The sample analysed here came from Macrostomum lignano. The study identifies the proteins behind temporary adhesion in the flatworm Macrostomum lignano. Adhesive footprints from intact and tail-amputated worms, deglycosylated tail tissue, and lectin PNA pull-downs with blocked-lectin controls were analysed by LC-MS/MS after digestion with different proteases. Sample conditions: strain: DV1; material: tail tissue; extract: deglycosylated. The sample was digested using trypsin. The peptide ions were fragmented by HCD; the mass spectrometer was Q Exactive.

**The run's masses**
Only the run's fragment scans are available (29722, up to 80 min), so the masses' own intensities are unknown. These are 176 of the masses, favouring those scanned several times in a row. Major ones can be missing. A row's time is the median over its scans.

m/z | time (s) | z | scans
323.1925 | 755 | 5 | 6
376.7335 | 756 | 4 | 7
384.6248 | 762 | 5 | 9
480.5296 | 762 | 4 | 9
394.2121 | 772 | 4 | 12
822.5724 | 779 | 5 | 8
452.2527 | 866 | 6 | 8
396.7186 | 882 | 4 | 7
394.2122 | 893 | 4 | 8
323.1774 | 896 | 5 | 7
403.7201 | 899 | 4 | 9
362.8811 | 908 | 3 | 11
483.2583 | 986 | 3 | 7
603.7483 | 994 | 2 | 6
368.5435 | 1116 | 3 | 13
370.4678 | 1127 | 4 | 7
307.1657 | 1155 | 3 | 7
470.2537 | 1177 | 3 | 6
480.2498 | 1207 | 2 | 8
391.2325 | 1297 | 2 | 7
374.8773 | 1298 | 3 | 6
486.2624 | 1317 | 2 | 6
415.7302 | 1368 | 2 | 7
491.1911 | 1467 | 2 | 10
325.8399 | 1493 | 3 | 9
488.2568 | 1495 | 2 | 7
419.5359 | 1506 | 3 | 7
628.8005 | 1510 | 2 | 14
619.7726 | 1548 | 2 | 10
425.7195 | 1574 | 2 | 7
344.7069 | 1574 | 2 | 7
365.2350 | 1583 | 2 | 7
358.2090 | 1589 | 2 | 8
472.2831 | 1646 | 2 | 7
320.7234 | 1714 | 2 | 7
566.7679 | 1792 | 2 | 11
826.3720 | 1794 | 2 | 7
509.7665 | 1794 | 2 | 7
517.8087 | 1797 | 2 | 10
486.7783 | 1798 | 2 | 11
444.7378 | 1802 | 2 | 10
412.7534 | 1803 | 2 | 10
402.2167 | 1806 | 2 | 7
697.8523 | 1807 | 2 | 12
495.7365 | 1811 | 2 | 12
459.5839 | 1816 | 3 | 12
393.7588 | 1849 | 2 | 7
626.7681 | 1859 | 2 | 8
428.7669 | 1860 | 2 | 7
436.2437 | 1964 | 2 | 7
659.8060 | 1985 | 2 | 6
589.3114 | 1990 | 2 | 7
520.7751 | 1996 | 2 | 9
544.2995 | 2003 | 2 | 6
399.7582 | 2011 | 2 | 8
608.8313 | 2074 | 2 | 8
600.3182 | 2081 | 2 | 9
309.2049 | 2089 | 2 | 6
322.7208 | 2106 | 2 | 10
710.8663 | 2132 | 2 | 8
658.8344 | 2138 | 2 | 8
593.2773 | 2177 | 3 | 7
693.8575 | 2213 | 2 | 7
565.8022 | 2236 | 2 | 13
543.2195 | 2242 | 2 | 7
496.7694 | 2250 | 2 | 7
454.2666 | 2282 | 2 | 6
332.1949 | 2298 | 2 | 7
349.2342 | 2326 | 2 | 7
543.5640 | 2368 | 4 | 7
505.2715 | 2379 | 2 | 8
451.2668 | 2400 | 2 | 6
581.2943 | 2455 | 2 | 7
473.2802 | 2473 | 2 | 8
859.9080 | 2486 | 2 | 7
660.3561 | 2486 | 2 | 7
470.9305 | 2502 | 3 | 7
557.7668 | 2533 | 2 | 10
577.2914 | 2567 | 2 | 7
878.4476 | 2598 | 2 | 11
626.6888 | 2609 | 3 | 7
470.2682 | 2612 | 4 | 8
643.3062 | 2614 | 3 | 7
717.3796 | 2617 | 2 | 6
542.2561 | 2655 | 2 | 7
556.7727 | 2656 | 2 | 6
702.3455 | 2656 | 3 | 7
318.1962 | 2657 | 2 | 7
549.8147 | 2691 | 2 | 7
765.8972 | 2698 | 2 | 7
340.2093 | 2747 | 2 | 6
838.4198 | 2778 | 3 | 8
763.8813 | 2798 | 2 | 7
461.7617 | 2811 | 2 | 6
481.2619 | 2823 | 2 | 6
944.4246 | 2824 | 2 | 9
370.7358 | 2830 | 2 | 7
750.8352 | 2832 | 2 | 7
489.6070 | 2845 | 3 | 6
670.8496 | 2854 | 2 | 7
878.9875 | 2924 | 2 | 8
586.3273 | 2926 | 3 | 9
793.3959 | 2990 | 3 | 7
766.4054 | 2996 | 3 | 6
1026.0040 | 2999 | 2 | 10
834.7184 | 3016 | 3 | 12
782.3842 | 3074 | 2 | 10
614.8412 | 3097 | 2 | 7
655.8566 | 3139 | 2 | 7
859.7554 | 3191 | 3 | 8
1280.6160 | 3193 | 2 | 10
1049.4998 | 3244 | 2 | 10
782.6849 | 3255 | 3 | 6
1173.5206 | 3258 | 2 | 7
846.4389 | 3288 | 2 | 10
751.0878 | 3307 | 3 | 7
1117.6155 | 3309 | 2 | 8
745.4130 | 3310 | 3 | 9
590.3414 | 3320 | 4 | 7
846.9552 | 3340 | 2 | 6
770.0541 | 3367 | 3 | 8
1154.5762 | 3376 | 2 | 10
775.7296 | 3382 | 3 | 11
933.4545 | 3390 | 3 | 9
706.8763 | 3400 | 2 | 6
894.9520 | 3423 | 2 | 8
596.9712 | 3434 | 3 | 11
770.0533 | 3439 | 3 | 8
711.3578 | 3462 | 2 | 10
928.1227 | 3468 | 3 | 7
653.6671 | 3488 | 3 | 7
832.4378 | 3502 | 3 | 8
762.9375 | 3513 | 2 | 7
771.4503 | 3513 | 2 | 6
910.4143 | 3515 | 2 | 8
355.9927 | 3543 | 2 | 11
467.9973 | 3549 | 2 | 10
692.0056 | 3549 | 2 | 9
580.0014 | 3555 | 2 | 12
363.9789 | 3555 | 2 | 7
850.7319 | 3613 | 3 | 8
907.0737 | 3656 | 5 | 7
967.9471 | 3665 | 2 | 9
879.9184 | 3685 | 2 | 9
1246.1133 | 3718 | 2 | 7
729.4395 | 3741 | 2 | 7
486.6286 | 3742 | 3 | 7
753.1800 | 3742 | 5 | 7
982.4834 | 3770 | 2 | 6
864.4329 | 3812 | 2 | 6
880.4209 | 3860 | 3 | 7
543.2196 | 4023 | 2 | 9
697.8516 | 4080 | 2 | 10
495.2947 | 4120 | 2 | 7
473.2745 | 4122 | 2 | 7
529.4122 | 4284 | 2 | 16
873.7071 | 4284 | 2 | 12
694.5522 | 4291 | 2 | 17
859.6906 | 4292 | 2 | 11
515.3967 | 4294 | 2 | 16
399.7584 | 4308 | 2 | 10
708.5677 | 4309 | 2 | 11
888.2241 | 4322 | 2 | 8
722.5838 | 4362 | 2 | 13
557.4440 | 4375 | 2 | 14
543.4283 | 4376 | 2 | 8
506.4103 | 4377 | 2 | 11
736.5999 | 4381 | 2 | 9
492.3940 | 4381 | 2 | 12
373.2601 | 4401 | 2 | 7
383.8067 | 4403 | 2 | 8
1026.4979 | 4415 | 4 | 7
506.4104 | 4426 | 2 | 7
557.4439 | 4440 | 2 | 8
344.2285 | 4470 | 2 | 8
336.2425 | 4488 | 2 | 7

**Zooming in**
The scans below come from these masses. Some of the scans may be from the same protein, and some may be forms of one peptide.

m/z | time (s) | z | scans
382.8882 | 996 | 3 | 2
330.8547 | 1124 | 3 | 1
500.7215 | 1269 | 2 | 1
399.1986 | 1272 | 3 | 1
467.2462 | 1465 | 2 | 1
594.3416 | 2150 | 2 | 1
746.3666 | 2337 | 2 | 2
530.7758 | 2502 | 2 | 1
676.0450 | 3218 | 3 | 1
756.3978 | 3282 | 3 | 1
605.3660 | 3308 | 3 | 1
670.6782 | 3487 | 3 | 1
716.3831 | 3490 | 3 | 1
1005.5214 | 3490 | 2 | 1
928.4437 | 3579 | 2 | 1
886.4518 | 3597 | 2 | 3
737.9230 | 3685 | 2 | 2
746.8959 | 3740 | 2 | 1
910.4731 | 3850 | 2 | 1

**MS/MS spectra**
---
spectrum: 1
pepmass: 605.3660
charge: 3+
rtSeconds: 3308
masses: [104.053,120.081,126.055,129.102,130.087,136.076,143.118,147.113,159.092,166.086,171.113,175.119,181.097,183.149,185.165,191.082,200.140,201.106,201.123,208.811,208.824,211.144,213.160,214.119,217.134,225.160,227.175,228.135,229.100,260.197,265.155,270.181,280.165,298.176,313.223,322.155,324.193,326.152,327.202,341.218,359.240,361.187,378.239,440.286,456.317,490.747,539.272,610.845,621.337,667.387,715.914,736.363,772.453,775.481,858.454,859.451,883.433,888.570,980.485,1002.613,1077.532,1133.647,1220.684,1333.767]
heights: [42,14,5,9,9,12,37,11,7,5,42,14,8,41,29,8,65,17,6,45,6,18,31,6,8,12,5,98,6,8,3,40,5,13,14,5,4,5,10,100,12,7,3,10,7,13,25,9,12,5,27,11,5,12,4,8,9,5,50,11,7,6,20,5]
Possible peptides:
1. GLVLPLSMNIYRPVLK picked at isotope +1 | very high
Protein: Uncharacterized protein (BOX15_Mlig011681g1, A0A267E7W7)
Ion assignments:
147.113: y1
260.197: y2
456.317: y4
775.481: y6
888.570: y7
1002.613: y8
1133.647: y9
1220.684: y10
610.845: y10++
1333.767: y11
667.387: y11++
715.914: y12++
772.453: y13++
171.113: b2
270.181: b3
129.102: y1-H2O
130.087: y1-NH3
143.118: a2
280.165: internal PLS-H2O
298.176: internal PLS
104.053: Imm-M
136.076: Imm-Y

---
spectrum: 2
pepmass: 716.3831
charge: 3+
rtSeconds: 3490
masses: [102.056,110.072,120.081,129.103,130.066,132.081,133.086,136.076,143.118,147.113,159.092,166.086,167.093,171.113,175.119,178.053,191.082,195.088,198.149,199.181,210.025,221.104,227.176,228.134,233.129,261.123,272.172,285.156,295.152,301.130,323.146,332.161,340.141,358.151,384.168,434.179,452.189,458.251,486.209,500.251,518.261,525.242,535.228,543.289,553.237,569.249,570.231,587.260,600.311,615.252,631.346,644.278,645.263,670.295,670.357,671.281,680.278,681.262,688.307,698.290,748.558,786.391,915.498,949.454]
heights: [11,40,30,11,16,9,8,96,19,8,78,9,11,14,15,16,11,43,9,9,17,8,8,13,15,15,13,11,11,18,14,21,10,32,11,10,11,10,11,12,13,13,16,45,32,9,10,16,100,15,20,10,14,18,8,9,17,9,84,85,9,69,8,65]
Possible peptides:
1. VAPYASVIINGIYWGPSSPR | high
Protein: Uncharacterized protein (BOX15_Mlig011681g1, A0A267E7W7)
Ion assignments:
175.119: y1
272.172: y2
543.289: y5
600.311: y6
786.391: y7
949.454: y8
171.113: b2
670.357: b7-H2O
143.118: a2
285.156: internal ING
332.161: internal APY
518.261: internal PYASV
631.346: internal PYASVI
136.076: Imm-Y
159.092: Imm-W

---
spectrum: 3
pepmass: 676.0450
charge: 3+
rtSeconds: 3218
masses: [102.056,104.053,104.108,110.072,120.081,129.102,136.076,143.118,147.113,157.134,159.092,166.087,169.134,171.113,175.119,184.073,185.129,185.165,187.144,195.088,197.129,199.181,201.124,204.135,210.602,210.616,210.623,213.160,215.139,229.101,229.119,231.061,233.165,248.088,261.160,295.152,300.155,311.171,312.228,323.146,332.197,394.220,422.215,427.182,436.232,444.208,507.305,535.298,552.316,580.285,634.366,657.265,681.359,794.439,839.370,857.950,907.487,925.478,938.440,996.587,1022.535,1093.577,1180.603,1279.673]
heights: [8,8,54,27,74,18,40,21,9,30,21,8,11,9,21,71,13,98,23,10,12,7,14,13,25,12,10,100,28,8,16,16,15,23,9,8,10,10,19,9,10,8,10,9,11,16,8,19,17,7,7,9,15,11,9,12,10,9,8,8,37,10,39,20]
Possible peptides:
1. VLVLGAGHVSAPMIEYLTR | very high
Protein: Uncharacterized protein (BOX15_Mlig011681g1, A0A267E7W7)
Ion assignments:
175.119: y1
552.316: y4
681.359: y5
794.439: y6
925.478: y7
1022.535: y8
1093.577: y9
1180.603: y10
1279.673: y11
857.950: y16++
907.487: y17++
213.160: b2
312.228: b3
185.165: a2
143.118: internal LG-CO
171.113: internal LG
187.144: internal LT-CO
195.088: internal GH
197.129: internal LT-H2O
215.139: internal LT
229.101: internal PM
323.146: internal GAGH
102.056: Imm-E
104.053: Imm-M
110.072: Imm-H
136.076: Imm-Y

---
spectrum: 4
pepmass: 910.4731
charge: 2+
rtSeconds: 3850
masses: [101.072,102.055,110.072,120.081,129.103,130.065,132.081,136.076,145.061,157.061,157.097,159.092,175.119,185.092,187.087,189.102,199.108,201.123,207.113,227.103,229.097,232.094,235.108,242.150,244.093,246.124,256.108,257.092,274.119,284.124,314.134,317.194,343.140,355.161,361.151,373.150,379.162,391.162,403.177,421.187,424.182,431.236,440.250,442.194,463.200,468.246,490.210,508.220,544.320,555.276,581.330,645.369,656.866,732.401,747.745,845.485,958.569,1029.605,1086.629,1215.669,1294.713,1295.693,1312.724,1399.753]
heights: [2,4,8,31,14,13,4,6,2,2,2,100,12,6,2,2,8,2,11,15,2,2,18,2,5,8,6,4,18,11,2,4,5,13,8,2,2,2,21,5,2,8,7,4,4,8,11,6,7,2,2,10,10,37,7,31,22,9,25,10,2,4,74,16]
Possible peptides:
1. FSWSPEGALLSTLNAAR | very high
Protein: Uncharacterized protein (BOX15_Mlig011681g1, A0A267E7W7)
Ion assignments:
175.119: y1
317.194: y3
431.236: y4
544.320: y5
645.369: y6
732.401: y7
845.485: y8
958.569: y9
1029.605: y10
1086.629: y11
1215.669: y12
1312.724: y13
656.866: y13++
1399.753: y14
235.108: b2
421.187: b3
508.220: b4
1294.713: y13-H2O
1295.693: y13-NH3
403.177: b3-H2O
490.210: b4-H2O
207.113: a2
157.097: internal SP-CO
185.092: internal SP
199.108: internal PE-CO
201.123: internal LS
227.103: internal PE
242.150: internal GAL
246.124: internal SW-CO
256.108: internal SW-H2O
274.119: internal SW
284.124: internal PEG
314.134: internal SPE
343.140: internal SWS-H2O
355.161: internal PEGA
361.151: internal SWS
468.246: internal PEGAL
581.330: internal PEGALL
102.055: Imm-E
120.081: Imm-F
159.092: Imm-W

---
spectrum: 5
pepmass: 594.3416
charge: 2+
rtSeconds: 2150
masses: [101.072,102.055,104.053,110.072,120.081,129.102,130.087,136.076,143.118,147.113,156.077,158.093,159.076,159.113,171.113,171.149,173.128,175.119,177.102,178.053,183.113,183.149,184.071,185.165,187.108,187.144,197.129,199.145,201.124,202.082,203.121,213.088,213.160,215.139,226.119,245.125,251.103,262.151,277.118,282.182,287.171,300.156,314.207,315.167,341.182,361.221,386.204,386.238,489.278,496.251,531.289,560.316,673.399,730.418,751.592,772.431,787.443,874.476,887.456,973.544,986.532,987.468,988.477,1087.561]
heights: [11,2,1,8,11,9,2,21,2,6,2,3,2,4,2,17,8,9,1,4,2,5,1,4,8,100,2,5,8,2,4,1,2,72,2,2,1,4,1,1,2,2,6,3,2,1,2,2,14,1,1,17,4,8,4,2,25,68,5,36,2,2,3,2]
Possible peptides:
1. TLVSGGLAGAVSR | very high
Protein: EF-hand domain-containing protein (BOX15_Mlig010518g1, A0A267G2A9)
Ion assignments:
175.119: y1
262.151: y2
361.221: y3
489.278: y5
560.316: y6
673.399: y7
730.418: y8
787.443: y9
874.476: y10
973.544: y11
215.139: b2
314.207: b3
158.093: y1-NH3
245.125: y2-NH3
197.129: b2-H2O
187.144: a2
143.118: internal GL-CO
159.113: internal VS-CO
171.113: internal GL
184.071: internal SGG-H2O
185.165: internal LV-CO
187.108: internal VS
202.082: internal SGG
213.160: internal LV
315.167: internal SGGL

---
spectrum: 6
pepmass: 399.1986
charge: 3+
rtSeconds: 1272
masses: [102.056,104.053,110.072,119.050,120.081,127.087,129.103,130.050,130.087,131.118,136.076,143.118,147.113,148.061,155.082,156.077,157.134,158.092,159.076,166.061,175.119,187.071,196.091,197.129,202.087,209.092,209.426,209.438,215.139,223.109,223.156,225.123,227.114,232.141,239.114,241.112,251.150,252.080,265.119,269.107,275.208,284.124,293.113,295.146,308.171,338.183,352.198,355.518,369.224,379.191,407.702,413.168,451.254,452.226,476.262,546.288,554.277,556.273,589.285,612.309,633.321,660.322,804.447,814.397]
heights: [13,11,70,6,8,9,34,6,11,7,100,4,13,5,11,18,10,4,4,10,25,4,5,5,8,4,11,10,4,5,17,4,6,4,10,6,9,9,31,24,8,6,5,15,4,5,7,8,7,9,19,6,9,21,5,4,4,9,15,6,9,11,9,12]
Possible peptides:
1. MHIGPAHNYR | very high
Protein: Uncharacterized protein (BOX15_Mlig011681g1, A0A267E7W7)
Ion assignments:
175.119: y1
338.183: y2
452.226: y3
589.285: y4
295.146: y4++
660.322: y5
379.191: y6++
814.397: y7
407.702: y7++
355.518: y9+++
269.107: b2
158.092: y1-NH3
241.112: a2
127.087: internal GP-CO
155.082: internal GP
223.156: internal HI-CO
251.150: internal HI
308.171: internal HIG
104.053: Imm-M
110.072: Imm-H
136.076: Imm-Y

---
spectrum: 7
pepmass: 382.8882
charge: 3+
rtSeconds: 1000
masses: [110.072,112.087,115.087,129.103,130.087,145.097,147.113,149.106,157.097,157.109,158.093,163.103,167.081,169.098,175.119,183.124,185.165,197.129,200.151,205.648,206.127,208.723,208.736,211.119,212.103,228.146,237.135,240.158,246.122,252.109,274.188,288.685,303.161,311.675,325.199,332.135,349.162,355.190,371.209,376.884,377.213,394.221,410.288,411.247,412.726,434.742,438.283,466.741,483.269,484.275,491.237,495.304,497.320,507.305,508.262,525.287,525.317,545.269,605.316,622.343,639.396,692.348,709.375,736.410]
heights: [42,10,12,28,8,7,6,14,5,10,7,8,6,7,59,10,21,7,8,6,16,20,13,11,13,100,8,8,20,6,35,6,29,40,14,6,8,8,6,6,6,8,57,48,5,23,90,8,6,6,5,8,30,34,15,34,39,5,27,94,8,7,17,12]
Possible peptides:
1. RAPLSPNHVR | very high
Protein: Uncharacterized protein (BOX15_Mlig011681g1, A0A267E7W7)
Ion assignments:
175.119: y1
274.188: y2
411.247: y3
206.127: y3++
525.287: y4
622.343: y5
311.675: y5++
709.375: y6
355.190: y6++
228.146: b2
325.199: b3
163.103: b3++
438.283: b4
525.317: b5
736.410: b7
157.109: y1-H2O
158.093: y1-NH3
394.221: y3-NH3
508.262: y4-NH3
605.316: y5-NH3
303.161: y5-NH3++
692.348: y6-NH3
211.119: b2-NH3
507.305: b5-H2O
200.151: a2
410.288: a4
497.320: a5
376.884: parent-H2O+++
377.213: parent-NH3+++
169.098: internal AP
212.103: internal PN
237.135: internal HV
252.109: internal NH
349.162: internal PNH
110.072: Imm-H
112.087: Imm-R-NH3

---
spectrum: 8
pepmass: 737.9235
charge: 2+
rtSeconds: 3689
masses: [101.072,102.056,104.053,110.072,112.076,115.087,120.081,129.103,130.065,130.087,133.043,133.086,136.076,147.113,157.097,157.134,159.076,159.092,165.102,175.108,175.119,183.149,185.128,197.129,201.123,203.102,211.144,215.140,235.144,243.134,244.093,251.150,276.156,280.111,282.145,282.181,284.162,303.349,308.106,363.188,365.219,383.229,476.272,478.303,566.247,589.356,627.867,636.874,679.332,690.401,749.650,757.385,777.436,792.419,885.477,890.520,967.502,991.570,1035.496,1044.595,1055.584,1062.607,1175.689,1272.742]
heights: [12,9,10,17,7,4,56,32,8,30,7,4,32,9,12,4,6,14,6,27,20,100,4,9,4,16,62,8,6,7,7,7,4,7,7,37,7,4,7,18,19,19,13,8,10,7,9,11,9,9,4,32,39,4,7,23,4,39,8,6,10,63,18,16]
Possible peptides:
1. TTPLATISTLLSEK | very high
Protein: Uncharacterized protein (BOX15_Mlig011681g1, A0A267E7W7)
Ion assignments:
147.113: y1
276.156: y2
363.188: y3
476.272: y4
589.356: y5
690.401: y6
777.436: y7
890.520: y8
991.570: y9
1062.607: y10
1175.689: y11
1272.742: y12
636.874: y12++
203.102: b2
129.103: y1-H2O
130.087: y1-NH3
1044.595: y10-H2O
627.867: y12-H2O++
282.145: b3-H2O
175.108: a2
282.181: internal PLA
383.229: internal TPLA
102.056: Imm-E

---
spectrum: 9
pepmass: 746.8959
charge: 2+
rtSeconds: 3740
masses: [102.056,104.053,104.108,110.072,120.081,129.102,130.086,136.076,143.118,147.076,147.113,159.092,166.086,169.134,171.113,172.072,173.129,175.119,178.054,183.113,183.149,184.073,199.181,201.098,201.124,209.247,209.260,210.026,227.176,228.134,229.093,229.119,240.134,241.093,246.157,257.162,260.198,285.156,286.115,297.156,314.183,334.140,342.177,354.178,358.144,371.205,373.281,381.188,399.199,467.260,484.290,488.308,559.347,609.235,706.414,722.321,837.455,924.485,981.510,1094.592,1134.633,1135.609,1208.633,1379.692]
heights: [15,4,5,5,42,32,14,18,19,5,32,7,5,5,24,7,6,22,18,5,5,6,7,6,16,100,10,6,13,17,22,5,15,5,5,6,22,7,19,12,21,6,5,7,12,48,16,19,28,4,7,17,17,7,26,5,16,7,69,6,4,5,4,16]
Possible peptides:
1. IGGGGGLGSMFADILK | very high
Protein: EF-hand domain-containing protein (BOX15_Mlig010518g1, A0A267G2A9)
Ion assignments:
147.113: y1
260.198: y2
373.281: y3
488.308: y4
559.347: y5
706.414: y6
837.455: y7
924.485: y8
981.510: y9
1094.592: y10
1208.633: y12
1379.692: y15
171.113: b2
228.134: b3
285.156: b4
342.177: b5
399.199: b6
129.102: y1-H2O
130.086: y1-NH3
381.188: b6-H2O
143.118: a2
257.162: a4
314.183: a5
371.205: a6
172.072: internal GGG
199.181: internal IL-CO
201.124: internal DI-CO
227.176: internal IL
229.093: internal GGGG
229.119: internal DI
334.140: internal FAD
104.053: Imm-M
120.081: Imm-F

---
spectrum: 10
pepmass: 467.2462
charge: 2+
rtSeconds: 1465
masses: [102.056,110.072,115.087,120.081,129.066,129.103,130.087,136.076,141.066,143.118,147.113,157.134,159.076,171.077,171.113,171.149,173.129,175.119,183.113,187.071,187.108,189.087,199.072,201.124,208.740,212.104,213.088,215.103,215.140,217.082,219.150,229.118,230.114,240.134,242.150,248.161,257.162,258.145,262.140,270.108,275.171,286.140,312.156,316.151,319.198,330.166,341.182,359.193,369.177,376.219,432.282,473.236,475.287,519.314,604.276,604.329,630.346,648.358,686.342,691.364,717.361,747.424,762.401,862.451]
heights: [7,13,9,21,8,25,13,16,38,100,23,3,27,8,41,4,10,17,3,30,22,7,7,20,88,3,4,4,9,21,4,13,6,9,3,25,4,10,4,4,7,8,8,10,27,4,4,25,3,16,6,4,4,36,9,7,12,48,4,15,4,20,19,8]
Possible peptides:
1. ADVESIATK | high
Protein: Uncharacterized protein (BOX15_Mlig011681g1, A0A267E7W7)
Ion assignments:
147.113: y1
248.161: y2
319.198: y3
432.282: y4
519.314: y5
648.358: y6
747.424: y7
862.451: y8
187.071: b2
286.140: b3
686.342: b7
129.103: y1-H2O
130.087: y1-NH3
630.346: y6-H2O
159.076: a2
258.145: a3
312.156: internal ESI-H2O
316.151: internal VES
330.166: internal ESI
102.056: Imm-E
Looks chimeric with: GLASEVTQK/2 at m/z 466.76, with b2 171.113, b3 242.150, y2 275.171, y3 376.219, y4 475.287, y5 604.329, y6 691.364, y7 762.401

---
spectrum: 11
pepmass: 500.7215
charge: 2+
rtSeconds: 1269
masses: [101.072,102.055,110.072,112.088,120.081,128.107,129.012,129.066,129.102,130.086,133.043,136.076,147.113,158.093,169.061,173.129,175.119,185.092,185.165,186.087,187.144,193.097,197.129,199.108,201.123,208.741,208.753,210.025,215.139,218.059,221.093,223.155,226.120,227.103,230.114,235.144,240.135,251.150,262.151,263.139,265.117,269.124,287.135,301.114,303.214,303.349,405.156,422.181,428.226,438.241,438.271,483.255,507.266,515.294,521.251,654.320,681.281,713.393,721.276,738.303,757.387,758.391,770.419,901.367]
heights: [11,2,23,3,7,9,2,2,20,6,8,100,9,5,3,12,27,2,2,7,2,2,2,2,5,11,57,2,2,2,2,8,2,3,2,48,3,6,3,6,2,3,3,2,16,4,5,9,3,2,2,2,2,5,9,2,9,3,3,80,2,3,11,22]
Possible peptides:
1. VYGC(cam)VC(cam)SR | very high
Protein: Uncharacterized protein (BOX15_Mlig011681g1, A0A267E7W7)
Ion assignments:
175.119: y1
262.151: y2
422.181: y3
521.251: y4
681.281: y5
738.303: y6
901.367: y7
263.139: b2
158.093: y1-NH3
405.156: y3-NH3
721.276: b6-H2O
235.144: a2
193.097: internal YG-CO
218.059: internal GC(cam)
221.093: internal YG
112.088: Imm-R-NH3
133.043: Imm-C(cam)
136.076: Imm-Y

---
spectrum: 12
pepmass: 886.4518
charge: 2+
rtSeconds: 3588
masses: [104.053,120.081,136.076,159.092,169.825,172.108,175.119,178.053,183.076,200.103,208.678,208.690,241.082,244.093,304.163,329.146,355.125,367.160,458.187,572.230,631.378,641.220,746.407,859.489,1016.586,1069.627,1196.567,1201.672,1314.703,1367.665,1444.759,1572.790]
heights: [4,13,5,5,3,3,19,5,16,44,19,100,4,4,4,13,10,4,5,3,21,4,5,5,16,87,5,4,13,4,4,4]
Possible peptides:
1. AQEENMPLLDTLLER | very high
Protein: Uncharacterized protein (BOX15_Mlig011681g1, A0A267E7W7)
Ion assignments:
175.119: y1
304.163: y2
631.378: y5
746.407: y6
859.489: y7
1069.627: y9
1314.703: y11
1572.790: y13
200.103: b2
329.146: b3
458.187: b4
572.230: b5
183.076: b2-NH3
172.108: a2
244.093: internal EN
104.053: Imm-M

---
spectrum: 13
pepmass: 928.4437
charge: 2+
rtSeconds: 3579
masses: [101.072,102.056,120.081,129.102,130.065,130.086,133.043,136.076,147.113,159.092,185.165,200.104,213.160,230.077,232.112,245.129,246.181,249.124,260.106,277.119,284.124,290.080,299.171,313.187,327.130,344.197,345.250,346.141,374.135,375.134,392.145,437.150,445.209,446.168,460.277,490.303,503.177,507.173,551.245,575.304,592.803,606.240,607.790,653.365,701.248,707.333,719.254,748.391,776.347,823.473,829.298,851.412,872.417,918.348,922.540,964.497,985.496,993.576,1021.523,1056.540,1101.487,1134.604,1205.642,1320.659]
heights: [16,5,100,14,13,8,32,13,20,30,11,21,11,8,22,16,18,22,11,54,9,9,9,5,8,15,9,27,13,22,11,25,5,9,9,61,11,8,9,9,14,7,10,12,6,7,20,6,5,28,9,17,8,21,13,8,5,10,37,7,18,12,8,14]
Possible peptides:
1. FEC(cam)VDALGLFEDDVVK | very high
Protein: Uncharacterized protein (BOX15_Mlig011681g1, A0A267E7W7)
Ion assignments:
147.113: y1
246.181: y2
345.250: y3
460.277: y4
575.304: y5
851.412: y7
964.497: y8
1021.523: y9
1134.604: y10
1205.642: y11
1320.659: y12
277.119: b2
437.150: b3
129.102: y1-H2O
130.086: y1-NH3
249.124: a2
374.135: internal FED-H2O
375.134: internal C(cam)VD
392.145: internal FED
446.168: internal C(cam)VDA
507.173: internal FEDD
102.056: Imm-E
120.081: Imm-F
133.043: Imm-C(cam)

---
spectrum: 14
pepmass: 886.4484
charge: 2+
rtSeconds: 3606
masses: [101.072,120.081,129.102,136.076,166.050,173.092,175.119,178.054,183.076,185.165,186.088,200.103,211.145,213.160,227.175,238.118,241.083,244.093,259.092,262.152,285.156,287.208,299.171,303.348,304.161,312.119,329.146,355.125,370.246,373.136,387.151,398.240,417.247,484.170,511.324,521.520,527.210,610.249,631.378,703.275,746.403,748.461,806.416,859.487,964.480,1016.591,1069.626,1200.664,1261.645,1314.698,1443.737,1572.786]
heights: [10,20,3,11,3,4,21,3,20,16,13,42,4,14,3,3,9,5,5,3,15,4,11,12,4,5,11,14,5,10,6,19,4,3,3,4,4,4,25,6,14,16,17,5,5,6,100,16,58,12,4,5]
Same precursor as scan 12 and at about the same time. Shared peaks include that scan's y1, y2, y5, y6, y7, y9, y11 and y13.
Possible peptides:
1. AQEENMPLLDTLLER | very high
Protein: Uncharacterized protein (BOX15_Mlig011681g1, A0A267E7W7)
Ion assignments:
175.119: y1
304.161: y2
417.247: y3
631.378: y5
746.403: y6
859.487: y7
1069.626: y9
1200.664: y10
1314.698: y11
1443.737: y12
1572.786: y13
200.103: b2
329.146: b3
703.275: b6
183.076: b2-NH3
312.119: b3-NH3
211.145: internal PL
227.175: internal LL
241.083: internal EE-H2O
244.093: internal EN
259.092: internal EE
355.125: internal EEN-H2O
373.136: internal EEN
387.151: internal QEE
101.072: Imm-Q

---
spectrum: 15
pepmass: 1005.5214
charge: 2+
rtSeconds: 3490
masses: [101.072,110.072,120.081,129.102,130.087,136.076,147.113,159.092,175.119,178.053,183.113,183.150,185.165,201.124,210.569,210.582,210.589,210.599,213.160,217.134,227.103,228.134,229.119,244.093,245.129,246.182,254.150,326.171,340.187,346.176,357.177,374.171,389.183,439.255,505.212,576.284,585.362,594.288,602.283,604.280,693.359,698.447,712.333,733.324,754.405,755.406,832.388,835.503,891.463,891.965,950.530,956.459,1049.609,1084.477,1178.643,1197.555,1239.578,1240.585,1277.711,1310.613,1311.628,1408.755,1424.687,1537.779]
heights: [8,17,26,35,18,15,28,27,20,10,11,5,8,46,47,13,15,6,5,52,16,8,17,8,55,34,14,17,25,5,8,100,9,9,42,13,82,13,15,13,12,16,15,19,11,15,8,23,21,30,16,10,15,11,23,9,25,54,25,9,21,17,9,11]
Possible peptides:
1. DLPFEMVEVDHLPEIVK | very high
Protein: Uncharacterized protein (BOX15_Mlig011681g1, A0A267E7W7)
Ion assignments:
147.113: y1
246.182: y2
585.362: y5
698.447: y6
835.503: y7
950.530: y8
1049.609: y9
1178.643: y10
1277.711: y11
1408.755: y12
891.463: y15++
229.119: b2
326.171: b3
602.283: b5
733.324: b6
832.388: b7
129.102: y1-H2O
130.087: y1-NH3
201.124: a2
340.187: internal LPE
374.171: internal PFE
439.255: internal PEIV
505.212: internal PFEM
604.280: internal PFEMV
110.072: Imm-H
120.081: Imm-F
891.965: y15++ isotope

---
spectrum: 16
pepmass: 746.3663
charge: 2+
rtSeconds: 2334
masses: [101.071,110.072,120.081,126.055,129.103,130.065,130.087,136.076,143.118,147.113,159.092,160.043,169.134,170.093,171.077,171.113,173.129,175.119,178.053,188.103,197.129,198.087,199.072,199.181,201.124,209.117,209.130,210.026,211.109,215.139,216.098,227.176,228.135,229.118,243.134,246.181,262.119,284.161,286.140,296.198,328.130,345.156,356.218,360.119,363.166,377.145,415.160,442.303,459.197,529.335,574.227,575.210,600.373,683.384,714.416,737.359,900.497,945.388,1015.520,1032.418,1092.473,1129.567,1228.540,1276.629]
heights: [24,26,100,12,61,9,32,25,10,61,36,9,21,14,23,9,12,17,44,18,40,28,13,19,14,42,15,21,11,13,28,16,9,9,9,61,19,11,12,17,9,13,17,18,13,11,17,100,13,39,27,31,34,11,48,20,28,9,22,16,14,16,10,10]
Possible peptides:
1. QSFNDWNASPVVK | very high
Protein: Uncharacterized protein (BOX15_Mlig011681g1, A0A267E7W7)
Ion assignments:
147.113: y1
246.181: y2
442.303: y4
529.335: y5
600.373: y6
714.416: y7
900.497: y8
1015.520: y9
1129.567: y10
1276.629: y11
216.098: b2
363.166: b3
129.103: y1-H2O
130.087: y1-NH3
198.087: b2-H2O
199.072: b2-NH3
345.156: b3-H2O
459.197: b4-H2O
574.227: b5-H2O
575.210: b5-NH3
945.388: b8-H2O
1032.418: b9-H2O
1228.540: b11-H2O
101.071: a1
188.103: a2
737.359: parent-H2O++
169.134: internal PV-CO
197.129: internal PV
262.119: internal FN
284.161: internal SPV
296.198: internal PVV
377.145: internal FND
120.081: Imm-F
159.092: Imm-W

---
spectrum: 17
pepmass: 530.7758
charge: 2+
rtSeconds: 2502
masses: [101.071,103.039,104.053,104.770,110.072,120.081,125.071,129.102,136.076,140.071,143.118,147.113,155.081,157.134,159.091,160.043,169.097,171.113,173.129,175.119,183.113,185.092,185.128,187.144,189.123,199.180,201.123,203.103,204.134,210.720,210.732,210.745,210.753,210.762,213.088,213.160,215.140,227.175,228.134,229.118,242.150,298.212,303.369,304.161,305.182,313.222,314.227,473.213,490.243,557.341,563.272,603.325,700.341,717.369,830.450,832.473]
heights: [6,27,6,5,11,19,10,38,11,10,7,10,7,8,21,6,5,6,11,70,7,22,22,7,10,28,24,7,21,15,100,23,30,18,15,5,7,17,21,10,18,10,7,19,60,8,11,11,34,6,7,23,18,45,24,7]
Possible peptides:
1. ETINLWER | very high
Protein: Uncharacterized protein (BOX15_Mlig011681g1, A0A267E7W7)
Ion assignments:
175.119: y1
304.161: y2
490.243: y3
603.325: y4
717.369: y5
830.450: y6
473.213: y3-NH3
700.341: y5-NH3
213.088: b2-H2O
203.103: a2
159.091: Imm-W

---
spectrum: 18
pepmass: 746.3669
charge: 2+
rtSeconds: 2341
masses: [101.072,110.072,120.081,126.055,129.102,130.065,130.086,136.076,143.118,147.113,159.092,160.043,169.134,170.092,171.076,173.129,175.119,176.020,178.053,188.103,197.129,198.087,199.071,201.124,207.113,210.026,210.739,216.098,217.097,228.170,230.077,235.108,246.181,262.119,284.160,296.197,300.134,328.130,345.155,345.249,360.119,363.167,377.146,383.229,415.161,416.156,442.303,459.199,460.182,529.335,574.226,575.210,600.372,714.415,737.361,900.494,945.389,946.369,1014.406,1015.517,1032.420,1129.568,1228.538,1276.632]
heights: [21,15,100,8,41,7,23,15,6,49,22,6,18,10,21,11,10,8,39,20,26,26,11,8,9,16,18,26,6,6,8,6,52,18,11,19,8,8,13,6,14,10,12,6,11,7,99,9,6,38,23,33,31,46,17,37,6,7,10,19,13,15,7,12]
The same precursor as scan 16 and at about the same time. Shared peaks include that scan's y4, y5, y6, y7, y8, y9, y10 and y11.
Possible peptides:
1. QSFNDWNASPVVK | very high
Protein: Uncharacterized protein (BOX15_Mlig011681g1, A0A267E7W7)
Ion assignments:
147.113: y1
246.181: y2
345.249: y3
442.303: y4
529.335: y5
600.372: y6
714.415: y7
900.494: y8
1015.517: y9
1129.568: y10
1276.632: y11
216.098: b2
363.167: b3
129.102: y1-H2O
130.086: y1-NH3
228.170: y2-H2O
198.087: b2-H2O
199.071: b2-NH3
345.155: b3-H2O
459.199: b4-H2O
460.182: b4-NH3
574.226: b5-H2O
575.210: b5-NH3
945.389: b8-H2O
946.369: b8-NH3
1032.420: b9-H2O
1228.538: b11-H2O
101.072: a1
188.103: a2
737.361: parent-H2O++
169.134: internal PV-CO
197.129: internal PV
207.113: internal SF-CO
217.097: internal SF-H2O
230.077: internal ND
235.108: internal SF
262.119: internal FN
284.160: internal SPV
296.197: internal PVV
377.146: internal FND
383.229: internal SPVV
416.156: internal NDW
120.081: Imm-F
159.092: Imm-W

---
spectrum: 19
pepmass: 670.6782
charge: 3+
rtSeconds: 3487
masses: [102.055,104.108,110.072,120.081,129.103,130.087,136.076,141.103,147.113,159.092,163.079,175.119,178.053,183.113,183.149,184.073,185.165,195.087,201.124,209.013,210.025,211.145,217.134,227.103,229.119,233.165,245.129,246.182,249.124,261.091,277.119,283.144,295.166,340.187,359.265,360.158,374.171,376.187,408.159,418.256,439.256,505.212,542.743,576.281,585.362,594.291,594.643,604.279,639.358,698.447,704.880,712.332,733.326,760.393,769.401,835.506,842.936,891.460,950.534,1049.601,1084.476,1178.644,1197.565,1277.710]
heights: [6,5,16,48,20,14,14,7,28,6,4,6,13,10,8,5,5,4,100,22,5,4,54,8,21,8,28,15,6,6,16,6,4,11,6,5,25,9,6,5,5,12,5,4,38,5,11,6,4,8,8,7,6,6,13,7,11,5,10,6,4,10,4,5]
The same neutral mass as scan 15, in a different charge state and at about the same time. Recurring here: that scan's y5, y6, y7, y8, y9, y10, y11 and y15++.
Possible peptides:
1. DLPFEMVEVDHLPEIVK | very high
Protein: Uncharacterized protein (BOX15_Mlig011681g1, A0A267E7W7)
Ion assignments:
147.113: y1
246.182: y2
359.265: y3
585.362: y5
698.447: y6
835.506: y7
418.256: y7++
950.534: y8
1049.601: y9
1178.644: y10
1277.710: y11
639.358: y11++
704.880: y12++
769.401: y13++
842.936: y14++
891.460: y15++
594.643: y15+++
229.119: b2
733.326: b6
129.103: y1-H2O
130.087: y1-NH3
760.393: y13-H2O++
201.124: a2
183.149: internal LP-CO
211.145: internal LP
217.134: internal PF-CO
227.103: internal PE
245.129: internal PF
249.124: internal FE-CO
261.091: internal EM
277.119: internal FE
340.187: internal LPE
360.158: internal EMV
374.171: internal PFE
408.159: internal FEM
439.256: internal PEIV
505.212: internal PFEM
604.279: internal PFEMV
102.055: Imm-E
110.072: Imm-H
120.081: Imm-F

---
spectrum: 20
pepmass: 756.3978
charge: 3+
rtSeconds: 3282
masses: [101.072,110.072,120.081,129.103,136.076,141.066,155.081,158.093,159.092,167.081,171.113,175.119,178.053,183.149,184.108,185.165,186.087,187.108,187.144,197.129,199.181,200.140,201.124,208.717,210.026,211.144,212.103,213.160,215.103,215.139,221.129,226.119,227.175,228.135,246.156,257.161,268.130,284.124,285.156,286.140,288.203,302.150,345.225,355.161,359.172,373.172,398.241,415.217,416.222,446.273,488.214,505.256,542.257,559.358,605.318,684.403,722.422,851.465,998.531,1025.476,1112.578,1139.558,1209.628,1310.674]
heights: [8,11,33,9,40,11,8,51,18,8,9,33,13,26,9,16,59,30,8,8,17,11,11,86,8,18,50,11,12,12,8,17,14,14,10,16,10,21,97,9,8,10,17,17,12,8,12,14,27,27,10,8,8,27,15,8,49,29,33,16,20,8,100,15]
Possible peptides:
1. NAVITSNGSLTPNFEYITGLR | very high
Protein: Uncharacterized protein (BOX15_Mlig011681g1, A0A267E7W7)
Ion assignments:
175.119: y1
288.203: y2
345.225: y3
446.273: y4
559.358: y5
722.422: y6
851.465: y7
998.531: y8
1112.578: y9
1209.628: y10
605.318: y10++
1310.674: y11
186.087: b2
285.156: b3
398.241: b4
268.130: b3-NH3
158.093: a2
257.161: a3
171.113: internal AV
184.108: internal PN-CO
185.165: internal VI-CO
187.144: internal IT-CO
197.129: internal IT-H2O
201.124: internal SL
212.103: internal PN
213.160: internal VI
215.139: internal IT
359.172: internal PNF
488.214: internal PNFE
120.081: Imm-F
136.076: Imm-Y

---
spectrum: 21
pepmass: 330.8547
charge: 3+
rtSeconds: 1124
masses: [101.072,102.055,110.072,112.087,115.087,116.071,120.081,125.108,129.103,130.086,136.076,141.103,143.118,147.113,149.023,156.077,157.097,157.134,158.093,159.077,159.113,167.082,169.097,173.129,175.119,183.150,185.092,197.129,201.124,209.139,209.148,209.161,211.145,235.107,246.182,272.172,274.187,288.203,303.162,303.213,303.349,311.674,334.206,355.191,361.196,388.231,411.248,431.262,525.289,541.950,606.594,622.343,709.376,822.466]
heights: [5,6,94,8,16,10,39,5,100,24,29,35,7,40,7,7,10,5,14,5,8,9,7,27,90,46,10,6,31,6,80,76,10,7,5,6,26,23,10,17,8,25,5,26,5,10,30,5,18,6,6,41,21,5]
Relative to scan 7, the neutral mass is about 156.10 Da lighter. The peaks in common include scan 7's y1, y2, y3, y4, y5, y5++, y6 and y6++. Shifted by that mass: scan 7's b3 to 169.097 (b2 here).
Possible peptides:
1. APLSPNHVR | very high
Protein: Uncharacterized protein (BOX15_Mlig011681g1, A0A267E7W7)
Ion assignments:
175.119: y1
274.187: y2
411.248: y3
525.289: y4
622.343: y5
311.674: y5++
709.376: y6
355.191: y6++
822.466: y7
169.097: b2
158.093: y1-NH3
303.162: y5-NH3++
141.103: a2
110.072: Imm-H
112.087: Imm-R-NH3

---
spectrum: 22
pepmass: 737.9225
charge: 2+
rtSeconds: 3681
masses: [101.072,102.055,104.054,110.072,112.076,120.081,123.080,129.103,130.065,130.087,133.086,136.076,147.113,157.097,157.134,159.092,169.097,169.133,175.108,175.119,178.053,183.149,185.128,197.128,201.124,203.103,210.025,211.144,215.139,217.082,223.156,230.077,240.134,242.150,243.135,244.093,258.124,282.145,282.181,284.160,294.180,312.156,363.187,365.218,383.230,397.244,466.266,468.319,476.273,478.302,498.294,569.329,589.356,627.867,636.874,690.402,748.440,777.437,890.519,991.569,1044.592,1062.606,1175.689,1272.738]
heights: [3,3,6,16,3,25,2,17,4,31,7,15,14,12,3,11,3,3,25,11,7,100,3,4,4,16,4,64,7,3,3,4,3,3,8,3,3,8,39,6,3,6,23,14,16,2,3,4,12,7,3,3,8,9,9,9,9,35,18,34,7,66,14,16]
Same precursor as scan 8 and at about the same time. Shared peaks include scan 8's y6, y7, y8, y9, y10, y11, y12 and y12++.
Possible peptides:
1. TTPLATISTLLSEK | very high
Protein: Uncharacterized protein (BOX15_Mlig011681g1, A0A267E7W7)
Ion assignments:
147.113: y1
363.187: y3
476.273: y4
589.356: y5
690.402: y6
777.437: y7
890.519: y8
991.569: y9
1062.606: y10
1175.689: y11
1272.738: y12
636.874: y12++
203.103: b2
129.103: y1-H2O
130.087: y1-NH3
1044.592: y10-H2O
627.867: y12-H2O++
282.145: b3-H2O
466.266: b5-H2O
175.108: a2
157.134: internal LA-CO
183.149: internal PL-CO
185.128: internal LA
197.128: internal TI-H2O
201.124: internal IS
211.144: internal PL
215.139: internal TI
217.082: internal SE
282.181: internal PLA
383.230: internal TPLA
102.055: Imm-E

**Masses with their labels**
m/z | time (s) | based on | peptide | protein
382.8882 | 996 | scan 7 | RAPLSPNHVR | Uncharacterized protein (A0A267E7W7)
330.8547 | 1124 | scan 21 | APLSPNHVR | Uncharacterized protein (A0A267E7W7)
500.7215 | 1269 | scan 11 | VYGC(cam)VC(cam)SR | Uncharacterized protein (A0A267E7W7)
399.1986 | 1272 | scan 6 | MHIGPAHNYR | Uncharacterized protein (A0A267E7W7)
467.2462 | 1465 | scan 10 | ADVESIATK | Uncharacterized protein (A0A267E7W7)
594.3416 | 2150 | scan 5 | TLVSGGLAGAVSR | EF-hand domain-containing protein (A0A267G2A9)
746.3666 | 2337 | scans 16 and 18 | QSFNDWNASPVVK | Uncharacterized protein (A0A267E7W7)
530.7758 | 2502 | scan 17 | ETINLWER | Uncharacterized protein (A0A267E7W7)
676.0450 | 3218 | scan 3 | VLVLGAGHVSAPMIEYLTR | Uncharacterized protein (A0A267E7W7)
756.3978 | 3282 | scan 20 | NAVITSNGSLTPNFEYITGLR | Uncharacterized protein (A0A267E7W7)
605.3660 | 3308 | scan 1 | GLVLPLSMNIYRPVLK picked at isotope +1 | Uncharacterized protein (A0A267E7W7)
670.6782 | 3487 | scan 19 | DLPFEMVEVDHLPEIVK | Uncharacterized protein (A0A267E7W7)
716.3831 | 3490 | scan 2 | VAPYASVIINGIYWGPSSPR | Uncharacterized protein (A0A267E7W7)
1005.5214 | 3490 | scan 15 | DLPFEMVEVDHLPEIVK | Uncharacterized protein (A0A267E7W7)
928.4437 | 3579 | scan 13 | FEC(cam)VDALGLFEDDVVK | Uncharacterized protein (A0A267E7W7)
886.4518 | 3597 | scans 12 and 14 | AQEENMPLLDTLLER | Uncharacterized protein (A0A267E7W7)
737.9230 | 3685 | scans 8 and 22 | TTPLATISTLLSEK | Uncharacterized protein (A0A267E7W7)
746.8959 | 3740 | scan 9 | IGGGGGLGSMFADILK | EF-hand domain-containing protein (A0A267G2A9)
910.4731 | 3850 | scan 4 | FSWSPEGALLSTLNAAR | Uncharacterized protein (A0A267E7W7)

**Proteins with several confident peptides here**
- Scans 1, 2, 3, 4, 6, 7, 8, 10, 11, 12, 13, 14, 15, 16, 17, 18, 19, 20, 21 and 22: 16 peptides of Uncharacterized protein (BOX15_Mlig011681g1, A0A267E7W7). These scans cover residues 34-51, 120-134, 185-194, 242-258, 265-272, 304-323, 440-473, 493-511, 525-533, 660-676, 804-819, 822-835 and 904-919 of its 937 residues.
- Scans 5 and 9: 2 peptides of EF-hand domain-containing protein (BOX15_Mlig010518g1, A0A267G2A9). These scans cover residues 196-208 and 421-436 of its 476 residues.